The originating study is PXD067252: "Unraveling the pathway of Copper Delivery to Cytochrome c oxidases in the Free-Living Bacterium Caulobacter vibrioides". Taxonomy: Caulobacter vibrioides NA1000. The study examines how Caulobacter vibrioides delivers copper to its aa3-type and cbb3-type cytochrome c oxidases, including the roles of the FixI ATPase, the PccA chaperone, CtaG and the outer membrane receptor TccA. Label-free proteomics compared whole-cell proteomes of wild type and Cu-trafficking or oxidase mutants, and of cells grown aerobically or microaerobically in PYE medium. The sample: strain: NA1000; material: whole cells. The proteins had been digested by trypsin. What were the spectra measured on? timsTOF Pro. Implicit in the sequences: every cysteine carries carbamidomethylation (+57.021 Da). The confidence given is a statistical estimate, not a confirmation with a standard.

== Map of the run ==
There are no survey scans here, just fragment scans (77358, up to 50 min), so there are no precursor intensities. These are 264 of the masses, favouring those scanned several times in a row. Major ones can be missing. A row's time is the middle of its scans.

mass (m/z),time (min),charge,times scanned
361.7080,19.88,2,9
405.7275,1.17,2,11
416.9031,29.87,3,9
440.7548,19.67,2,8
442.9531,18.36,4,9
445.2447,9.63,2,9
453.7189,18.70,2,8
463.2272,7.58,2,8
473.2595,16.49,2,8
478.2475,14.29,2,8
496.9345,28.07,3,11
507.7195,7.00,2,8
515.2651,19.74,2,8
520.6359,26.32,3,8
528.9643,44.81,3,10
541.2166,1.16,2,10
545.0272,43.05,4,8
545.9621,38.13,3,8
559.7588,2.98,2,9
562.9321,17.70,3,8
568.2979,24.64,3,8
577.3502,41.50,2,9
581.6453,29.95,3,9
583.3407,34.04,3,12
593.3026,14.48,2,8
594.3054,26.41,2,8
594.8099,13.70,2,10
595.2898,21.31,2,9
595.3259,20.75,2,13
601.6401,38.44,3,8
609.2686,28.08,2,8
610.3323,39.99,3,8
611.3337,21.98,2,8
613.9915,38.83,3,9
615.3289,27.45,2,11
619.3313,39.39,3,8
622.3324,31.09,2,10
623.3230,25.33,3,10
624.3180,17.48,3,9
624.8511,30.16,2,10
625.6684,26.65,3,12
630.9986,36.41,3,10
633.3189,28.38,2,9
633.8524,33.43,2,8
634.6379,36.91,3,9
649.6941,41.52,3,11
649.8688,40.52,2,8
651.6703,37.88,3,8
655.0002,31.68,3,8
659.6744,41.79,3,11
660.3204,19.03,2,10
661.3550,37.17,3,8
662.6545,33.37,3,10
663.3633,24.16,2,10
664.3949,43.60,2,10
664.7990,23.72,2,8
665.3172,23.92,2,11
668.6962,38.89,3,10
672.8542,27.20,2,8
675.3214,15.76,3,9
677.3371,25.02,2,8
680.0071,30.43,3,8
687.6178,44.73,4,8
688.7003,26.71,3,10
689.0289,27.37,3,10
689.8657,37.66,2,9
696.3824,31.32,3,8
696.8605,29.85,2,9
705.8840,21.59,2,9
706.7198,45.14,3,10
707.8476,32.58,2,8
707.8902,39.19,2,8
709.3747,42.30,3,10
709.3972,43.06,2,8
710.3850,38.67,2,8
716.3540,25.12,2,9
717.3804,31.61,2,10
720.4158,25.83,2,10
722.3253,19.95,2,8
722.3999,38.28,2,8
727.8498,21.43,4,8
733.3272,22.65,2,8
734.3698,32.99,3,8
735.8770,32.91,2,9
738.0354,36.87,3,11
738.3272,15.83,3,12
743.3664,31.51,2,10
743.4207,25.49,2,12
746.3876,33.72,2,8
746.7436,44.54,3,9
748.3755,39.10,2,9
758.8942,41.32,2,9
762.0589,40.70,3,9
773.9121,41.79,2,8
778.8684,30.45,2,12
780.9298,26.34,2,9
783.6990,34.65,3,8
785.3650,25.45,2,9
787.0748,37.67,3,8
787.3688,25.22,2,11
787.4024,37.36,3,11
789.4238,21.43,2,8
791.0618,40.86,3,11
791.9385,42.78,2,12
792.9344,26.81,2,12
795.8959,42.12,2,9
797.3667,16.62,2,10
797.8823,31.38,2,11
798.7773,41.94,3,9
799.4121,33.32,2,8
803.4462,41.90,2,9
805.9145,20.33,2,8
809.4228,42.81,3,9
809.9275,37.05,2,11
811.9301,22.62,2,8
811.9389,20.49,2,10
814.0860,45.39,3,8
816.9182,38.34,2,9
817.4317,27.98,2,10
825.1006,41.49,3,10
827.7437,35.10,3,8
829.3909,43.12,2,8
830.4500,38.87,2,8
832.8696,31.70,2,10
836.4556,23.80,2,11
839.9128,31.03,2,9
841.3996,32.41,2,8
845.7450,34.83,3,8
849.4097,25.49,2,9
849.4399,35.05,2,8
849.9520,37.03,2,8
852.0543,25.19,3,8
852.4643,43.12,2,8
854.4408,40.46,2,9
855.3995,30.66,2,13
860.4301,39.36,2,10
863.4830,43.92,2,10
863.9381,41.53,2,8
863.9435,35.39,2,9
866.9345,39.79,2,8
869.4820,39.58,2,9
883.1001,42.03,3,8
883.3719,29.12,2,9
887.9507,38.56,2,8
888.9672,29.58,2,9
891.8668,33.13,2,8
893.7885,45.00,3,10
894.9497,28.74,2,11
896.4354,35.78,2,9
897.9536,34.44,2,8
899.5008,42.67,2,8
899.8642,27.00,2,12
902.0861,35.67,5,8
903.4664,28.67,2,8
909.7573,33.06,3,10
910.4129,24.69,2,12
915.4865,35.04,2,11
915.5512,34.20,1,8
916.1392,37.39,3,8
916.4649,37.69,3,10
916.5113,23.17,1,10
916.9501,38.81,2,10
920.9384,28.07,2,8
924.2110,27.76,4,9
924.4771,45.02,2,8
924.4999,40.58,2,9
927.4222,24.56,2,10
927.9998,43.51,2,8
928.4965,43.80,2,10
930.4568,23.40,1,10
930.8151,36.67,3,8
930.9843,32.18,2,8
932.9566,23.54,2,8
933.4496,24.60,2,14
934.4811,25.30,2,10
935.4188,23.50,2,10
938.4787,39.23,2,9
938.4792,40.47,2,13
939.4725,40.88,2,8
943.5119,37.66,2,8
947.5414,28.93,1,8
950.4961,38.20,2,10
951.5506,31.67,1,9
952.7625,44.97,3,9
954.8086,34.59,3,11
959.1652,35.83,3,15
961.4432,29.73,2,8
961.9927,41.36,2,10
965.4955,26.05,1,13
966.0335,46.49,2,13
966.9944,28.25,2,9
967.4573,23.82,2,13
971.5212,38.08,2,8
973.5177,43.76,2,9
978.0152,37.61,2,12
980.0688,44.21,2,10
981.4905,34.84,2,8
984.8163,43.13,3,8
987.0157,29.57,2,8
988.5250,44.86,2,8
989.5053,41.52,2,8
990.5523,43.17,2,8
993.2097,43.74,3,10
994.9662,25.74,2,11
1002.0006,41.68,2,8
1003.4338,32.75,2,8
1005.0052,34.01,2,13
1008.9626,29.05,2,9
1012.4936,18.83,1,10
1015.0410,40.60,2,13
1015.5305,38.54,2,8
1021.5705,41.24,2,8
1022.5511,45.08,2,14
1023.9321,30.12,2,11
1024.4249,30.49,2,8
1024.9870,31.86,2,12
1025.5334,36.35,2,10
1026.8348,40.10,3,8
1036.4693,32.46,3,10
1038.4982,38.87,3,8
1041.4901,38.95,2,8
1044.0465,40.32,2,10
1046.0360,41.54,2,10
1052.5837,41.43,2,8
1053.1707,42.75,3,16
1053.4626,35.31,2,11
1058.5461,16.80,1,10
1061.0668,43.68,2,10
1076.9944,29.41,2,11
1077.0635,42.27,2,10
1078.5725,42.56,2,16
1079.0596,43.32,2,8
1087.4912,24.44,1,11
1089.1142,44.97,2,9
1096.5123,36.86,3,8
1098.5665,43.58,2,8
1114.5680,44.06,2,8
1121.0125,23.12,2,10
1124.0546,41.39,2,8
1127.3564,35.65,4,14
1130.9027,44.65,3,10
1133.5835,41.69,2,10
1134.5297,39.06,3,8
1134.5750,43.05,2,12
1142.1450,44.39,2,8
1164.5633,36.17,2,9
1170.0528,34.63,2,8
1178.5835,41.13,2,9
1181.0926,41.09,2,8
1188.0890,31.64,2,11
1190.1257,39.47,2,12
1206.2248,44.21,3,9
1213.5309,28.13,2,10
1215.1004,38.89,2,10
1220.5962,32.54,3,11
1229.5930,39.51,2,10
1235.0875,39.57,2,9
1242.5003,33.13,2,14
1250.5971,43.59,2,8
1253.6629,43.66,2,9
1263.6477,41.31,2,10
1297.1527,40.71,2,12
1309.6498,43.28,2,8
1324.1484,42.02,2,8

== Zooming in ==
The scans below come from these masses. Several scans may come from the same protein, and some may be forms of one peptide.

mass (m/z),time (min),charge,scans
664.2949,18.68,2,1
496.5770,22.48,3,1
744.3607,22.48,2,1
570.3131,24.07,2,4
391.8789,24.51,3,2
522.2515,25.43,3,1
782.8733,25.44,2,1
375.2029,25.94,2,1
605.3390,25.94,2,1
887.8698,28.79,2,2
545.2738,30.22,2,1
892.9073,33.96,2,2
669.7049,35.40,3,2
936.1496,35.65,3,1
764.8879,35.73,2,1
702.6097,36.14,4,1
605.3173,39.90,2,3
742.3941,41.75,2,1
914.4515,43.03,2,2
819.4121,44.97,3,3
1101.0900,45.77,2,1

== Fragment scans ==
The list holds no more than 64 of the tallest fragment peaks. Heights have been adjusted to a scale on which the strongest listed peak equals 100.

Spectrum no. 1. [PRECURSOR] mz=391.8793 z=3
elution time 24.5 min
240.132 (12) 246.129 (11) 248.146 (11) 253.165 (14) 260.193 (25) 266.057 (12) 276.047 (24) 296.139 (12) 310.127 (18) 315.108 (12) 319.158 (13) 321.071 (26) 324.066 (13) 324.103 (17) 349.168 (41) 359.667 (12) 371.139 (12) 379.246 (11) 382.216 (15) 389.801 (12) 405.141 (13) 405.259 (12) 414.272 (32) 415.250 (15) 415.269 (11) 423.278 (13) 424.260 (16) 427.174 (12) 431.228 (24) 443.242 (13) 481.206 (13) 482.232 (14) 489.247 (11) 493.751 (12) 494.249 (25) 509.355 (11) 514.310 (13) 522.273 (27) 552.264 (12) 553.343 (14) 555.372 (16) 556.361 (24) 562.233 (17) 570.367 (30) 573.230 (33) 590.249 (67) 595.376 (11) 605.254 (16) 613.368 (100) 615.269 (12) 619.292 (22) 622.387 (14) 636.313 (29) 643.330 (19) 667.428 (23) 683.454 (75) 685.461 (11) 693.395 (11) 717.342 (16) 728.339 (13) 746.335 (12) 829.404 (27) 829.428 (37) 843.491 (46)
Interpreted peaks: y2 260.19; y4 414.27; y8-NH3++ 493.75; y5-NH3 553.34; y5 570.37; y6 683.45; y7 843.49
Hits:
* GICCLRPGIK | 98%

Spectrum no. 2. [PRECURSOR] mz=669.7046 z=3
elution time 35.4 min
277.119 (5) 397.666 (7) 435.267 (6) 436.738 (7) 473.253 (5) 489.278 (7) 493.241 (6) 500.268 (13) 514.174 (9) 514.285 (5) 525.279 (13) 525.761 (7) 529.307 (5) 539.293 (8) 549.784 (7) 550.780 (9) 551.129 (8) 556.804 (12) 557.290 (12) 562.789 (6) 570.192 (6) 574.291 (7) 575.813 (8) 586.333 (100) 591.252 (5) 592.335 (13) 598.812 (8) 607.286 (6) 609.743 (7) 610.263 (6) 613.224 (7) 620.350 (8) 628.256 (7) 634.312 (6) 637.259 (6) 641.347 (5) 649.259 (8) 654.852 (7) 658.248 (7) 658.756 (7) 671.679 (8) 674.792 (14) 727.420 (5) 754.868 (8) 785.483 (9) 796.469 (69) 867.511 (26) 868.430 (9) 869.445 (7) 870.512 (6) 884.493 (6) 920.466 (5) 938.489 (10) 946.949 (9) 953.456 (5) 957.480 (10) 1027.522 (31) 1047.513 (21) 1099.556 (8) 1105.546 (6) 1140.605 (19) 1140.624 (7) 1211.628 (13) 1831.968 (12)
Interpreted peaks: y4 489.28; y5 586.33; b12++ 654.85; y7 796.47; y8 867.51; b9 1027.52; b10 1140.61
Hits:
* IADDKHLYALAPIPSQVR | 90%

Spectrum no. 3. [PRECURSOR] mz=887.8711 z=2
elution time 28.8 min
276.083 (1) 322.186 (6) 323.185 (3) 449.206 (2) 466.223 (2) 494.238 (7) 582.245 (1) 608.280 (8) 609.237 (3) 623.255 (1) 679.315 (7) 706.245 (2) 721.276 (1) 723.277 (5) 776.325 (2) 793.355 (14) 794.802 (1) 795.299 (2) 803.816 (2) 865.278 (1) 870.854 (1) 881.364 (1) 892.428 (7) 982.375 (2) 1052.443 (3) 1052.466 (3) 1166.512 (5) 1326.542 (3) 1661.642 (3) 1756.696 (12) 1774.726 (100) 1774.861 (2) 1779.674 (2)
Interpreted peaks: y2 322.19; b4 449.21; y4 494.24; y5 608.28; b5 609.24; y6 679.32; b6-NH3 706.25; y12++ 721.28; b6 723.28; y7-NH3 776.33; y7 793.36; y8 892.43; b8 982.38; y9 1052.47; y10 1166.51; y11 1326.54; y14 1661.64; parent 1774.73
Hits:
* LGYDCNCVNANGDFR | 99%

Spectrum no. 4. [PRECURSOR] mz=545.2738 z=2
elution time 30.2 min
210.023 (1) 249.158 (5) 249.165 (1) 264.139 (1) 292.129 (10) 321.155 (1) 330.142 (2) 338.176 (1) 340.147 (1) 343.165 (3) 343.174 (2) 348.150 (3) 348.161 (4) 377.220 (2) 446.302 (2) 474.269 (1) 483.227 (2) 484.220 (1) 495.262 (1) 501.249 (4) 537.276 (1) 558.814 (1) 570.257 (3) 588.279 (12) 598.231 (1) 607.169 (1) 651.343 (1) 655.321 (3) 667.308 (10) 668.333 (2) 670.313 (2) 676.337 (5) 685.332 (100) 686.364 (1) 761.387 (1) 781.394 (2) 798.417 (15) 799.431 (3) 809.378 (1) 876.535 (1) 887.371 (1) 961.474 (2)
Interpreted peaks: a3 264.14; b3 292.13; y2-NH3 321.16; y2 338.18; y5++ 343.17; y3-NH3 484.22; y3 501.25; y4-H2O 570.26; y4 588.28; y5-H2O 667.31; y5 685.33; y6-NH3 781.39; y6 798.42; y7 961.47
Hits:
* GAYLPSYYR | 99%

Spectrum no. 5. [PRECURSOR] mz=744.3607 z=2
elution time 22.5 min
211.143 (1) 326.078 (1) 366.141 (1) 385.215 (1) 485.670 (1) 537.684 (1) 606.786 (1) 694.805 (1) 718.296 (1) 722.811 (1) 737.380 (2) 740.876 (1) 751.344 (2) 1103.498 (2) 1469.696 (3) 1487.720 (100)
Interpreted peaks: b3 385.22; y6 737.38; b7 751.34; y10 1103.50; parent 1487.72
Hits:
* IRDHGGDCFAAIR | 60%

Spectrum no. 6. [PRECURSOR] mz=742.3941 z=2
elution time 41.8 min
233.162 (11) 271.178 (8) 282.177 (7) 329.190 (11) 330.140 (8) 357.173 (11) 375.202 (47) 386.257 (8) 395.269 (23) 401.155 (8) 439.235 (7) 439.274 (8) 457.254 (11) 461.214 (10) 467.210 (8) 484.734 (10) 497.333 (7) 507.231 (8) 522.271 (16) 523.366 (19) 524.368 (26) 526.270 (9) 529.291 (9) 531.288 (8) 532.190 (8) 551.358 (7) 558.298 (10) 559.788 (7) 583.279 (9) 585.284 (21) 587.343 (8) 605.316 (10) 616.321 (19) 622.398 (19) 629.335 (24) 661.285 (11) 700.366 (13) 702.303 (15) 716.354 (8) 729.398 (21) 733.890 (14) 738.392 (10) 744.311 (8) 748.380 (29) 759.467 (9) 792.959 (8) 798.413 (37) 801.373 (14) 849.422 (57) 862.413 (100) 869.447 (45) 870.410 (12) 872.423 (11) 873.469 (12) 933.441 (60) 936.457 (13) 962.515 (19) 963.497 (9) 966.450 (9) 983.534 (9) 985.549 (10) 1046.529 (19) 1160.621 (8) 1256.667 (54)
Interpreted peaks: a2 233.16; y3 329.19; b3 375.20; y4 457.25; b4 522.27; y7 748.38; y8 849.42; y9 962.52
Hits:
* LFNFITGYAQPGR | 85%

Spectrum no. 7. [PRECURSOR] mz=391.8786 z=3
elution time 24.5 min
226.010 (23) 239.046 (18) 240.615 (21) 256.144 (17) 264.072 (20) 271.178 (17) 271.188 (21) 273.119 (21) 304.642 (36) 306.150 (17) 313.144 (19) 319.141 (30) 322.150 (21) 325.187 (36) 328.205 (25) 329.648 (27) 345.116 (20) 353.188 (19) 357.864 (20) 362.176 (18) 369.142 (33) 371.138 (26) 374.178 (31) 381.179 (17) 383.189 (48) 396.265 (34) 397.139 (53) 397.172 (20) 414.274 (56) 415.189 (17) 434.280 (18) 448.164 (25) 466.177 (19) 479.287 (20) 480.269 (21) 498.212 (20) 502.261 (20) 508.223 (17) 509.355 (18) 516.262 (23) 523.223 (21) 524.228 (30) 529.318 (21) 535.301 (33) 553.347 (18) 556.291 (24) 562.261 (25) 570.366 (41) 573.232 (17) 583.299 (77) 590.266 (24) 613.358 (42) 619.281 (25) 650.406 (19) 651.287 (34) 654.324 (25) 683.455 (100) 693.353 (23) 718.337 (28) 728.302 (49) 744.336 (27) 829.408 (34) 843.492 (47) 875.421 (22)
The same precursor as scan 1 and at about the same time. Shared peaks include scan 1's y4, y5, y6 and y7.
Interpreted peaks: y4 414.27; y8++ 502.26; y5-NH3 553.35; y5 570.37; y6 683.46; y7 843.49
Hits:
* GICCLRPGIK | 99%

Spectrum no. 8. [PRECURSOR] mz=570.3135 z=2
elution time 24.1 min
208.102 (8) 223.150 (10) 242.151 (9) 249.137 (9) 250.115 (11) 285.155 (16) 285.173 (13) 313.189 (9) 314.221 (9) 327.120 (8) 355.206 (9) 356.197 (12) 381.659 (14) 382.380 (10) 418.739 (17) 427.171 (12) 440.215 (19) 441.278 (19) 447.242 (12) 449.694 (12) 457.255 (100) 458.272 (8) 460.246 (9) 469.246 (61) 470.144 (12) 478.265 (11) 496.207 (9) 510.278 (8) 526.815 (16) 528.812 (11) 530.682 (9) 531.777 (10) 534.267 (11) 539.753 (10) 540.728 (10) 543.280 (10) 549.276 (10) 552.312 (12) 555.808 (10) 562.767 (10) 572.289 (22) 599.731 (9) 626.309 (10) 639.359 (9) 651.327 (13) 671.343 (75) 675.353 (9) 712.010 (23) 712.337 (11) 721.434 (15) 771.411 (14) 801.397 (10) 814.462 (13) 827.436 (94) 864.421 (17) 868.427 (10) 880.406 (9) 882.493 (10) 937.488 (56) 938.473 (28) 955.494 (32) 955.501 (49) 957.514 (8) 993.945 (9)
Interpreted peaks: int(IQ) 242.15; int(QGV) 285.16; b3 313.19; int(VDPQ) 440.22; y4 457.26; y9-H2O++ 469.25; y5 572.29; y6 671.34; y8 827.44; y9-H2O 937.49; y9-NH3 938.47; y9 955.49
Hits:
* AIQGVVDPQGR | 99%

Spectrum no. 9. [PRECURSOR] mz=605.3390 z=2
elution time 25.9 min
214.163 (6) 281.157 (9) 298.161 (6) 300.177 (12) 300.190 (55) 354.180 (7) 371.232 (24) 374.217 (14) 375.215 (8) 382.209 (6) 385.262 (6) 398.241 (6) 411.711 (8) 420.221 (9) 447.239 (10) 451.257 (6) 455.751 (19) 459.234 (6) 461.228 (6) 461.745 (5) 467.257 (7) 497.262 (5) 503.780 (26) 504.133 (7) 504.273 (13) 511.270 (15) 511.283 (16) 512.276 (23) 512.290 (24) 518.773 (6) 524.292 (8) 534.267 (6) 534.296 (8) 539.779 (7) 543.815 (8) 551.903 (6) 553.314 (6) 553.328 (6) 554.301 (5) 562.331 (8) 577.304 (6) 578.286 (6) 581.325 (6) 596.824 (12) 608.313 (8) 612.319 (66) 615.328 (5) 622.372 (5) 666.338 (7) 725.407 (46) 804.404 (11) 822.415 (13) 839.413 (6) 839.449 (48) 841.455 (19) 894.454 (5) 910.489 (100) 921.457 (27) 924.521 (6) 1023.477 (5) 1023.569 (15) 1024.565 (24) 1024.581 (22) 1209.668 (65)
Interpreted peaks: b3 300.19; b4 371.23; y3 374.22; int(VIAN) 398.24; y7-NH3++ 411.71; y7++ 420.22; y8-NH3++ 447.24; y8++ 455.75; b5-H2O 467.26; y9-NH3++ 503.78; y4 511.27; y9++ 512.29; y10-NH3++ 553.31; b6-NH3 581.33; parent-NH3++ 596.82; y5 612.32; y6 725.41; y7-NH3 822.42; y7 839.45; y8 910.49; y9 1023.57; parent 1209.67
Hits:
* SVIANLTHAQR | 99%

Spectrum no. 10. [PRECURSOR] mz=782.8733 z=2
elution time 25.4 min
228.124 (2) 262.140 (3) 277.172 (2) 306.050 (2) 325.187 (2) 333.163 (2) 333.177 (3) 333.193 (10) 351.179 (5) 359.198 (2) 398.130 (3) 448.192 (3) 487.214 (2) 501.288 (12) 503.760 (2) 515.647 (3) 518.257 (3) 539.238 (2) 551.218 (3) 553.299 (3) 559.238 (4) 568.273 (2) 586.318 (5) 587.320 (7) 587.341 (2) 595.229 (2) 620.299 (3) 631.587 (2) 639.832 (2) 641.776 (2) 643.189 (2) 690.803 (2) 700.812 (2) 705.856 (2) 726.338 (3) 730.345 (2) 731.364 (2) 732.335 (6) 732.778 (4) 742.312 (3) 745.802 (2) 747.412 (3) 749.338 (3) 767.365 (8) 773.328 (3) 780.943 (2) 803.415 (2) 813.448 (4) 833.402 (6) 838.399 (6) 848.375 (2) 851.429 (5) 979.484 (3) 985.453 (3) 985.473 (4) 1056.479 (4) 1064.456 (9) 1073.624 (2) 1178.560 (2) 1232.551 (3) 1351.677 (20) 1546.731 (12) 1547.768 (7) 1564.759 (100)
Interpreted peaks: y2 333.19; y4 501.29; y8++ 503.76; b6 559.24; b13-H2O++ 700.81; y13++ 726.34; b10 1064.46; y10 1178.56; b12 1232.55
Hits:
* LGSEGDYARDPAWK | 90%
Further peaks fit a co-eluting peptide: NVHNWTVQPGVADK (2+), giving y2 262.14; y3 333.18; b3 351.18; y6 586.32; y8 813.45; y12 1351.68

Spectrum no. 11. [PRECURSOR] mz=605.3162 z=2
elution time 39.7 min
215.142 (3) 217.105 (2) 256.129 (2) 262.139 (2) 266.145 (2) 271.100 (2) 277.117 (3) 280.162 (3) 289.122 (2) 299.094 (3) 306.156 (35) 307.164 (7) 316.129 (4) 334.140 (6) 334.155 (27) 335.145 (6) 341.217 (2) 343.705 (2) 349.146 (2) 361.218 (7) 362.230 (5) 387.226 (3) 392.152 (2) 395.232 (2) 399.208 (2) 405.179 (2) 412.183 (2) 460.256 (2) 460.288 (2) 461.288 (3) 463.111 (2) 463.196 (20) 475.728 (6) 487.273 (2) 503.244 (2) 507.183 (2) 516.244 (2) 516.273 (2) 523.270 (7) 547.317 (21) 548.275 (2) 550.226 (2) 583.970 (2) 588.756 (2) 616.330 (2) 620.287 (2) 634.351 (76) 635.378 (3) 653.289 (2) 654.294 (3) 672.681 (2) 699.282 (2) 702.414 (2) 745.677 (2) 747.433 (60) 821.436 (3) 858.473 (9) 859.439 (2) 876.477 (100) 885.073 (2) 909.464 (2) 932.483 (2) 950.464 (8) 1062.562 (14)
Interpreted peaks: a2 306.16; int(WE) 316.13; b2 334.16; y3 361.22; int(LSSV) 387.23; y4 460.29; b3 463.20; int(WELS) 516.24; y9-NH3++ 523.27; y5 547.32; y6 634.35; y7 747.43; y8-H2O 858.47; y8-NH3 859.44; y8 876.48; y9 1062.56
Hits:
* FWELSSVVSR | 99%

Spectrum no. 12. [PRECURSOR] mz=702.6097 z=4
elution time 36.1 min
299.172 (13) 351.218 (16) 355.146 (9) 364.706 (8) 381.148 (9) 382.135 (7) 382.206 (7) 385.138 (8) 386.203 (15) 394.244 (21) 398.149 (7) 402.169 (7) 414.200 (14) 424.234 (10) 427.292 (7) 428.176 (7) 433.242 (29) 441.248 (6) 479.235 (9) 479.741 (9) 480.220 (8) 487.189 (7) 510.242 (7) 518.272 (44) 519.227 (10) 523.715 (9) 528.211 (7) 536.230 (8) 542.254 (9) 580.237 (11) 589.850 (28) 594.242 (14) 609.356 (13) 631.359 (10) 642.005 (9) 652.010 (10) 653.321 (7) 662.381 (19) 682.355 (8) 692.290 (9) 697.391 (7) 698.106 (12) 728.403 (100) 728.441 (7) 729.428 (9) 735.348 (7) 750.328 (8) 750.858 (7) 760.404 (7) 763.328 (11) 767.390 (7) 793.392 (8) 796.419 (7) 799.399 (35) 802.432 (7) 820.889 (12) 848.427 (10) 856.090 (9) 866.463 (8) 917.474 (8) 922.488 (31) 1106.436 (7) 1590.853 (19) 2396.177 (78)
Interpreted peaks: b3 299.17; y8++ 364.71; int(PDDG) 385.14; b4-H2O 394.24; y9-H2O++ 424.23; y9++ 433.24; y6 518.27; y7 631.36; parent-H2O++++ 698.11; y8 728.40; y17++ 760.40; y26+++ 799.40; y9-NH3 848.43; y28+++ 856.09; y10 922.49; y18 1590.85; y26 2396.18
Hits:
* QLGLPDDGAHVNAN[Deamidated]GGAIALGHPLGASGAR | 80%

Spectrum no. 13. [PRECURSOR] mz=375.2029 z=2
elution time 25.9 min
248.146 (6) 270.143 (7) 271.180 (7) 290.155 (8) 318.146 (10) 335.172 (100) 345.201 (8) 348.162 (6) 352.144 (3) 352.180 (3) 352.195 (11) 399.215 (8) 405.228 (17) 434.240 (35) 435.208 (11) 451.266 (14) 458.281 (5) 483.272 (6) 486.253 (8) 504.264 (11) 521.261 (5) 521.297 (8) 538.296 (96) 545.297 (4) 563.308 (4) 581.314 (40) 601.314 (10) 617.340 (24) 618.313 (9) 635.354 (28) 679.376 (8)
Interpreted peaks: y3-NH3 318.15; y3 335.17; y4 434.24; int(FVMG) 435.21; y5 581.31
Hits:
* APFVMGK | 95%

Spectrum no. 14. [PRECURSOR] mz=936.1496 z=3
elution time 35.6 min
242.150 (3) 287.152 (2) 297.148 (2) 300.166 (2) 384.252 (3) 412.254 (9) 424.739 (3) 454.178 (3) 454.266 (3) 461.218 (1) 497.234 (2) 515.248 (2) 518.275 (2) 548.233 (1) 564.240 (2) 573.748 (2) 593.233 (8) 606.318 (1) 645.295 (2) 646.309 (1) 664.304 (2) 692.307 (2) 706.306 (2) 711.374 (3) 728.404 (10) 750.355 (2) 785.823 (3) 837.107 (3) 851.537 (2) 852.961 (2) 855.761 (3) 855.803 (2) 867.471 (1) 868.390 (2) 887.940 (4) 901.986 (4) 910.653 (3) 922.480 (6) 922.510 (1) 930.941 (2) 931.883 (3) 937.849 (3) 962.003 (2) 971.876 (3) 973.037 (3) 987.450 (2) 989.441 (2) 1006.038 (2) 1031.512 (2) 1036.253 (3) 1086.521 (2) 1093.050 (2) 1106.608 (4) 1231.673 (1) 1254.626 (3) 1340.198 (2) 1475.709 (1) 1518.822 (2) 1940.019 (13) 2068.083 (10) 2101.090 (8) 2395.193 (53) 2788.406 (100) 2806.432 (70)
Interpreted peaks: b2 242.15; b4 412.25; y6 518.28; int(PDDGAH) 593.23; b6-H2O 606.32; y8-NH3 711.37; y8 728.40; b16-NH3++ 750.36; y20++ 901.99; y10 922.48; y21-NH3++ 962.00; b10-NH3 987.45; y22++ 1006.04; b22-NH3++ 1031.51; b11-NH3 1086.52; y12 1106.61; y27++ 1254.63; y17 1518.82; y21 1940.02; y23 2068.08; y26 2395.19; parent 2806.43
Hits:
* QLGLPDDGAHVNANGGAIALGHPLGASGAR | 90%

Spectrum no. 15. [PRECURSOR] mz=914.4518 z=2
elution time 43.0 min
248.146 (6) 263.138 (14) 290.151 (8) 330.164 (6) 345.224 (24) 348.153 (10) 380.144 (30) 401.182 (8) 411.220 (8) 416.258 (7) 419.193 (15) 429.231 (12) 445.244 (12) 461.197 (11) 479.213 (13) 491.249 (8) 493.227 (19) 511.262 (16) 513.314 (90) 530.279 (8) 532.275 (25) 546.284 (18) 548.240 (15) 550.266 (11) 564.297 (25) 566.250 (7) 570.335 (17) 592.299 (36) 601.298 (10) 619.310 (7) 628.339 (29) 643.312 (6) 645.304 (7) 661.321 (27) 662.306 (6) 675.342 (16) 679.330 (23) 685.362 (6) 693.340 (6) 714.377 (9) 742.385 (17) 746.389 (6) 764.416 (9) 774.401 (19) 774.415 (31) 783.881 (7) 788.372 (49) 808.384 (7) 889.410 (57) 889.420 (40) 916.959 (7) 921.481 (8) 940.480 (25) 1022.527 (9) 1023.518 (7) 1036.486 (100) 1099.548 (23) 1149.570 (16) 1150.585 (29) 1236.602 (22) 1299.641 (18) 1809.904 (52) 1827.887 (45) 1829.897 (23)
Interpreted peaks: b2 263.14; int(TDL) 330.16; y3 345.22; int(YTD) 380.14; y4 416.26; int(DLSL) 429.23; b4 479.21; int(YTDL) 493.23; y5 513.31; b5 592.30; y6 628.34; b6-H2O 661.32; y12++ 675.34; b6 679.33; b7-H2O 774.40; y7 788.37; y8 889.42; b9-H2O 1022.53; y9 1036.49; y10 1149.57; y11 1236.60; parent 1827.89
Hits:
* VYTDLSLFTCDPALGR | 99%

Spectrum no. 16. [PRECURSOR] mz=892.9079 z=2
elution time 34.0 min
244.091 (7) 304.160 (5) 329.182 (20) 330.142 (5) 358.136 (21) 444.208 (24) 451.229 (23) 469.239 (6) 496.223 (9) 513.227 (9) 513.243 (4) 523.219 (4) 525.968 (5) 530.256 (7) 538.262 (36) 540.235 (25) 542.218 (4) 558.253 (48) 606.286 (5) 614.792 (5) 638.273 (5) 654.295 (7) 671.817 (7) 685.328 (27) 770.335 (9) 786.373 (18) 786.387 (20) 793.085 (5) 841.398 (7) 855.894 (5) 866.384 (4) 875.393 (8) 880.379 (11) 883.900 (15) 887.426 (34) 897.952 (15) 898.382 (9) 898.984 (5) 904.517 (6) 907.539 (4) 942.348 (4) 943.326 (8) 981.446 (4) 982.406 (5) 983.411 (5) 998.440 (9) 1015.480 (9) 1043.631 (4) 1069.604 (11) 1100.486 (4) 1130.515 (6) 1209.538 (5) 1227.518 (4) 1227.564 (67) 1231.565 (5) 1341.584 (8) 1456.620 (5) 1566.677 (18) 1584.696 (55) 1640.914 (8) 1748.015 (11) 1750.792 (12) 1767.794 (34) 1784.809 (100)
Interpreted peaks: int(QD) 244.09; y2 304.16; b3 329.18; int(QDN) 358.14; b4 444.21; y3 451.23; a5 530.26; y4 538.26; b5-H2O 540.24; b5 558.25; b6-NH3 638.27; y5 685.33; b7 770.34; y6 786.37; b8-H2O 880.38; parent-H2O++ 883.90; y7 887.43; b8 898.38; b9-NH3 982.41; b9-NH3 isotope 983.41; y8-NH3 998.44; y8 1015.48; b10 1100.49; y9 1130.52; y10-H2O 1209.54; y10 1227.56; y11 1341.58; y12 1456.62; y13-H2O 1566.68; y13 1584.70; parent 1784.81
Hits:
* SIQDNPDQTTFSFER | 99%

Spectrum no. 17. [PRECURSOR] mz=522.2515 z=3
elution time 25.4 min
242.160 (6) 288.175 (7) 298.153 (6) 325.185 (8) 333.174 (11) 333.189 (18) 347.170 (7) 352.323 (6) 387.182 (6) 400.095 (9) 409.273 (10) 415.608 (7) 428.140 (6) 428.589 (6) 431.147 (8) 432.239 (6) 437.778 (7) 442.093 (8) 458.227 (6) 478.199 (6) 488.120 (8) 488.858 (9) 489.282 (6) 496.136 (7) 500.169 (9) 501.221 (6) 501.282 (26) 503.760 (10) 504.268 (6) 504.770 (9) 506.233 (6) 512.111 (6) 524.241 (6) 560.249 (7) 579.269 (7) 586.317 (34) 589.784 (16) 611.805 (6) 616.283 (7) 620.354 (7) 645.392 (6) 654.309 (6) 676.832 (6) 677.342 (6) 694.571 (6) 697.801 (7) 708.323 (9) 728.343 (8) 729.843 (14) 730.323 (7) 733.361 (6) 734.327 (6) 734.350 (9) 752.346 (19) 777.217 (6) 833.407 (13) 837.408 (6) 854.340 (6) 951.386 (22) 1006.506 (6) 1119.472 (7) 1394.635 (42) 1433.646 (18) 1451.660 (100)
The same neutral mass as scan 10, in a different charge state and at about the same time. Recurring here: that scan's y2, y4 and y8++.
Interpreted peaks: y2 333.19; b4 387.18; y4 501.28; y8++ 503.76; int(DYAR) 506.23; y10++ 589.78; y11++ 654.31; y8 1006.51; y12 1394.64; y13-H2O 1433.65; y13 1451.66
Hits:
* LGSEGDYARDPAWK | 99%

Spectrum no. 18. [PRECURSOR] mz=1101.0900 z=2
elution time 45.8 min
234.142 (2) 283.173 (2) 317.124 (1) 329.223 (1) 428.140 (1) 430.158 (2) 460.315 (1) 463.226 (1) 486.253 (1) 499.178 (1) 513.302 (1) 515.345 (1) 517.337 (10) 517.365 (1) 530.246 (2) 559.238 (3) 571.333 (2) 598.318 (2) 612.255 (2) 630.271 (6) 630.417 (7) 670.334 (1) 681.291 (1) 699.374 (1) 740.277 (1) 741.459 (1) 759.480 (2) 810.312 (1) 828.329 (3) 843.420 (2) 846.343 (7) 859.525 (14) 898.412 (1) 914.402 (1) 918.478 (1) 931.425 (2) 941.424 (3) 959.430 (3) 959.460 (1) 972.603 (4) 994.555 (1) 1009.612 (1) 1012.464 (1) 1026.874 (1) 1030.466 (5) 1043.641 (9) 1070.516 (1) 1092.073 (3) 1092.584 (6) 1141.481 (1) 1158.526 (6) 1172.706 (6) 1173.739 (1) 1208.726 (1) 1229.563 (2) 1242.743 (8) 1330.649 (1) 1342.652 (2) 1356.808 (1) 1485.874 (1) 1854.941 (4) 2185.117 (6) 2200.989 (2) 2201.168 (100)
Interpreted peaks: y2 234.14; y3-H2O 329.22; int(NDEA) 430.16; y4 460.32; y5 517.34; b5 559.24; b6-H2O 612.26; b6 630.27; y6 630.42; y7-NH3 741.46; b8-H2O 828.33; b8 846.34; y8 859.53; b9-H2O 941.42; b9 959.43; y9 972.60; b10-H2O 1012.46; b10 1030.47; y10 1043.64; parent-H2O++ 1092.07; parent-NH3++ 1092.58; b11-NH3 1141.48; b11 1158.53; b12 1229.56; y12 1242.74; b13 1342.65; b18 1854.94; parent 2201.17
Hits:
* LSNDEASEIAQAITQIGLISK | 99%

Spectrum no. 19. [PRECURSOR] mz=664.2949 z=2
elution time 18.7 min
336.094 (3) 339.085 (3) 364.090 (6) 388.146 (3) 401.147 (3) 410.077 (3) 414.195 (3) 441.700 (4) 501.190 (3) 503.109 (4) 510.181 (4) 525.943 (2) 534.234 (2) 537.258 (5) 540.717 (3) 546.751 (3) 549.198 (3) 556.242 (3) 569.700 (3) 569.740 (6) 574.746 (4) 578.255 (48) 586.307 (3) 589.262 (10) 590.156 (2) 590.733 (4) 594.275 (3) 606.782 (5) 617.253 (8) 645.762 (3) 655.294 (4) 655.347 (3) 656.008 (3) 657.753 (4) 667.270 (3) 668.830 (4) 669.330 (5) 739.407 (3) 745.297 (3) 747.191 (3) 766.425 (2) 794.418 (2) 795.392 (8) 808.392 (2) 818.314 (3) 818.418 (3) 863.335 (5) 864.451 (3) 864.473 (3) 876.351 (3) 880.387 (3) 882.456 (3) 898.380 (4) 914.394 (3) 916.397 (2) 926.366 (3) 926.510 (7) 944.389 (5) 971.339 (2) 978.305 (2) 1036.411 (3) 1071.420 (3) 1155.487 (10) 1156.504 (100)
Interpreted peaks: b5 414.20; y10-NH3++ 569.74; y10++ 578.26; parent-H2O++ 655.29; y7 914.39; y10 1155.49
Hits:
* ATPGSQM[Oxidation]DETFK | 60%

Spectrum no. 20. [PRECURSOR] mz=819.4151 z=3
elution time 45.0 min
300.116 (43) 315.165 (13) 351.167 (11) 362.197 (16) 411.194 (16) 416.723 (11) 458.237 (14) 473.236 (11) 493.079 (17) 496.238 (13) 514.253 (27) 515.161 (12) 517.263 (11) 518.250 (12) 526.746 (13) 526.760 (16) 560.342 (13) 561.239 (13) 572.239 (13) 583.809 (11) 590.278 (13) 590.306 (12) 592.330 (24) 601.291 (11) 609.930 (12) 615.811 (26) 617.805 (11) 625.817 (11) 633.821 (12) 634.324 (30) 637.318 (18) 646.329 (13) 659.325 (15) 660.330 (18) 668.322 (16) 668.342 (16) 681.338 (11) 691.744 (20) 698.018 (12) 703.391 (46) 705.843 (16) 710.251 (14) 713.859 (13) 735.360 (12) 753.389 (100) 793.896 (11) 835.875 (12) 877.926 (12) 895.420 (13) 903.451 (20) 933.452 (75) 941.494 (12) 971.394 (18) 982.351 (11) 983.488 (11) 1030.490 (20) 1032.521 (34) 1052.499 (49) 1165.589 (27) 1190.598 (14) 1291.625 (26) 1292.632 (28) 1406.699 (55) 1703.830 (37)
Interpreted peaks: int(PSD) 300.12; int(NSL) 315.17; y3 362.20; b8-H2O++ 416.72; y4-H2O 473.24; int(PSDIT) 514.25; b10-NH3++ 518.25; b10++ 526.76; y5 590.31; b12++ 633.82; b6-H2O 634.32; y12-H2O++ 637.32; y12++ 646.33; b13-H2O++ 668.32; y6 703.39; b7 753.39; y8 933.45; b19++ 983.49; y9 1032.52; b10 1052.50; b11 1165.59; y11 1190.60; y12 1291.63; y12 isotope 1292.63; b14-H2O 1406.70; y16 1703.83
Hits:
* THVNSLTPSDITSAVDDIVENTK | 90%

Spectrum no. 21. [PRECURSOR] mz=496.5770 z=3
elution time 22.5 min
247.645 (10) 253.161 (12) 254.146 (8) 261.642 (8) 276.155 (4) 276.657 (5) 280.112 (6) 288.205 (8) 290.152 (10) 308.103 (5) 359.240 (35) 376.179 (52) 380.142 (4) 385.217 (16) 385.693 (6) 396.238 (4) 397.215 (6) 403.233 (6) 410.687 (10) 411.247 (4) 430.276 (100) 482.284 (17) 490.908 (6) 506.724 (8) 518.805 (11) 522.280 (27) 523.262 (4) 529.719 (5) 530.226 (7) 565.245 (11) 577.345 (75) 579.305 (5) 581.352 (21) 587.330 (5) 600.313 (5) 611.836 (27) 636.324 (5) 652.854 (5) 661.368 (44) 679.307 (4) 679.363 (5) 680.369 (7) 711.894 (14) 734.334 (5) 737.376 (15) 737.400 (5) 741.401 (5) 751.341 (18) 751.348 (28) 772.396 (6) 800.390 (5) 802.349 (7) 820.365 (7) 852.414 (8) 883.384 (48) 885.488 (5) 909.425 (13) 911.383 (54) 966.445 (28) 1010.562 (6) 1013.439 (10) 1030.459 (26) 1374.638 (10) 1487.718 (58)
Interpreted peaks: b2-NH3 253.16; b4++ 261.64; int(CF-CO) 280.11; y2 288.21; b5++ 290.15; int(CF) 308.10; y3 359.24; b7++ 376.18; b3 385.22; int(FAAI) 403.23; y4 430.28; parent-NH3+++ 490.91; b4 522.28; b9++ 529.72; b10++ 565.25; y5 577.35; b5 579.31; b6 636.32; y12-NH3++ 679.31; b7-NH3 734.33; y6 737.38; b7 751.35; y7 852.41; a8 883.38; y8 909.43; b8 911.38; y9 966.45; y12 1374.64; parent 1487.72
Hits:
* IRDHGGDCFAAIR | 99%

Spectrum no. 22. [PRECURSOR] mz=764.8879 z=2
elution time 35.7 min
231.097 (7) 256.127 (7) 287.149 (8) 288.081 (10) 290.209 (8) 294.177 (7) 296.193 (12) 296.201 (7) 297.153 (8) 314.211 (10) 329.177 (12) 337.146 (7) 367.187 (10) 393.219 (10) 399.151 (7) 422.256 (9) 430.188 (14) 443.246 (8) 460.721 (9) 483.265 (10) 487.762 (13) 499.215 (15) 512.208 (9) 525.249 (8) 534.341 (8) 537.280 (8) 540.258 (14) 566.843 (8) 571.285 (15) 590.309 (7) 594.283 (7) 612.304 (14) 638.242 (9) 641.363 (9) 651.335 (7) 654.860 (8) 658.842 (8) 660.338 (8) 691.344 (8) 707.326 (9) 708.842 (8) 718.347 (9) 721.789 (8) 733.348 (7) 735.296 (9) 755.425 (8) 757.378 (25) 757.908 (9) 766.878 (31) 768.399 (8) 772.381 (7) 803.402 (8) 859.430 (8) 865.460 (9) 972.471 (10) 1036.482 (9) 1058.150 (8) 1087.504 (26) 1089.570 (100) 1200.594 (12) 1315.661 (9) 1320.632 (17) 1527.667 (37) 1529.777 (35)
Interpreted peaks: y2 294.18; b3 329.18; b5-NH3 540.26; y4 571.29; y6 757.38; b7 772.38; y8 972.47; y9 1087.50; y10 1200.59
Hits:
* TLNIDSQVSYNFK | 99%

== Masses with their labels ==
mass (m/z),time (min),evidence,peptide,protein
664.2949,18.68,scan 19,ATPGSQM[Oxidation]DETFK (uncertain),"Protoporphyrinogen IX oxidase (A0A0H3CCQ1), if the peptide is right"
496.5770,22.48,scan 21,IRDHGGDCFAAIR,ppk1
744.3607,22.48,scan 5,IRDHGGDCFAAIR (uncertain),"ppk1, if the peptide is right"
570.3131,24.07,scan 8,AIQGVVDPQGR,LytR/AlgR-family transcriptional regulator (A0A0H3C432)
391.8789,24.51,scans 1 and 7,GICCLRPGIK,ppk1
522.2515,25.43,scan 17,LGSEGDYARDPAWK,ppk1
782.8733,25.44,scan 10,LGSEGDYARDPAWK,ppk1
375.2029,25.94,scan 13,APFVMGK,3-oxoadipyl-CoA thiolase (A0A0H3C9X2)
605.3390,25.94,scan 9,SVIANLTHAQR,LytR/AlgR-family transcriptional regulator (A0A0H3C432)
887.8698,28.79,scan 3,LGYDCNCVNANGDFR,TonB-dependent receptor (A0A0H3C3S0)
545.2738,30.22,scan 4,GAYLPSYYR,Uncharacterized protein (A0A0H3CAV6)
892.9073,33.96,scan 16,SIQDNPDQTTFSFER,TonB-dependent receptor (A0A0H3C3S0)
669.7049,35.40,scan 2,IADDKHLYALAPIPSQVR,ppk1
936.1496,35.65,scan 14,QLGLPDDGAHVNANGGAIALGHPLGASGAR,3-oxoadipyl-CoA thiolase (A0A0H3C9X2)
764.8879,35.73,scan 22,TLNIDSQVSYNFK,TonB-dependent receptor (A0A0H3C3S0)
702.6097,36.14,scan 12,QLGLPDDGAHVNAN[Deamidated]GGAIALGHPLGASGAR (uncertain),"3-oxoadipyl-CoA thiolase (A0A0H3C9X2), if the peptide is right"
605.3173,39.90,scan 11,FWELSSVVSR,ppk1
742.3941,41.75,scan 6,LFNFITGYAQPGR,ppk1
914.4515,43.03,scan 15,VYTDLSLFTCDPALGR,ppk1
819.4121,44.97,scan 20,THVNSLTPSDITSAVDDIVENTK,DUF883 domain-containing protein (A0A0H3CDR1)
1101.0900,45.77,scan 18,LSNDEASEIAQAITQIGLISK,2-oxo-4-hydroxy-4-carboxy-5-ureidoimidazoline decarboxylase (A0A0H3CCU1)

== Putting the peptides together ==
- Scans 1, 2, 6, 7, 10, 11, 15, 17 and 21: 7 peptides of Polyphosphate kinase (ppk1, A0A0H3C7E3). These scans cover residues 191-208, 210-219, 350-362, 492-507, 512-524, 590-599 and 685-698 of its 738 residues. Scan 5 may belong here too.
- Scans 3, 16 and 22: 3 peptides of TonB-dependent receptor (CCNA_00451, A0A0H3C3S0). These scans cover residues 443-457, 611-625 and 956-968 of its 1013 residues.
- Scans 8 and 9: 2 peptides of LytR/AlgR-family transcriptional regulator (CCNA_00586, A0A0H3C432). These scans cover residues 7-17 and 388-398 of its 443 residues.
- Scans 13 and 14: 2 peptides of 3-oxoadipyl-CoA thiolase (CCNA_02490, A0A0H3C9X2). These scans cover residues 123-129 and 334-363 of its 399 residues. Scan 12 may belong here too.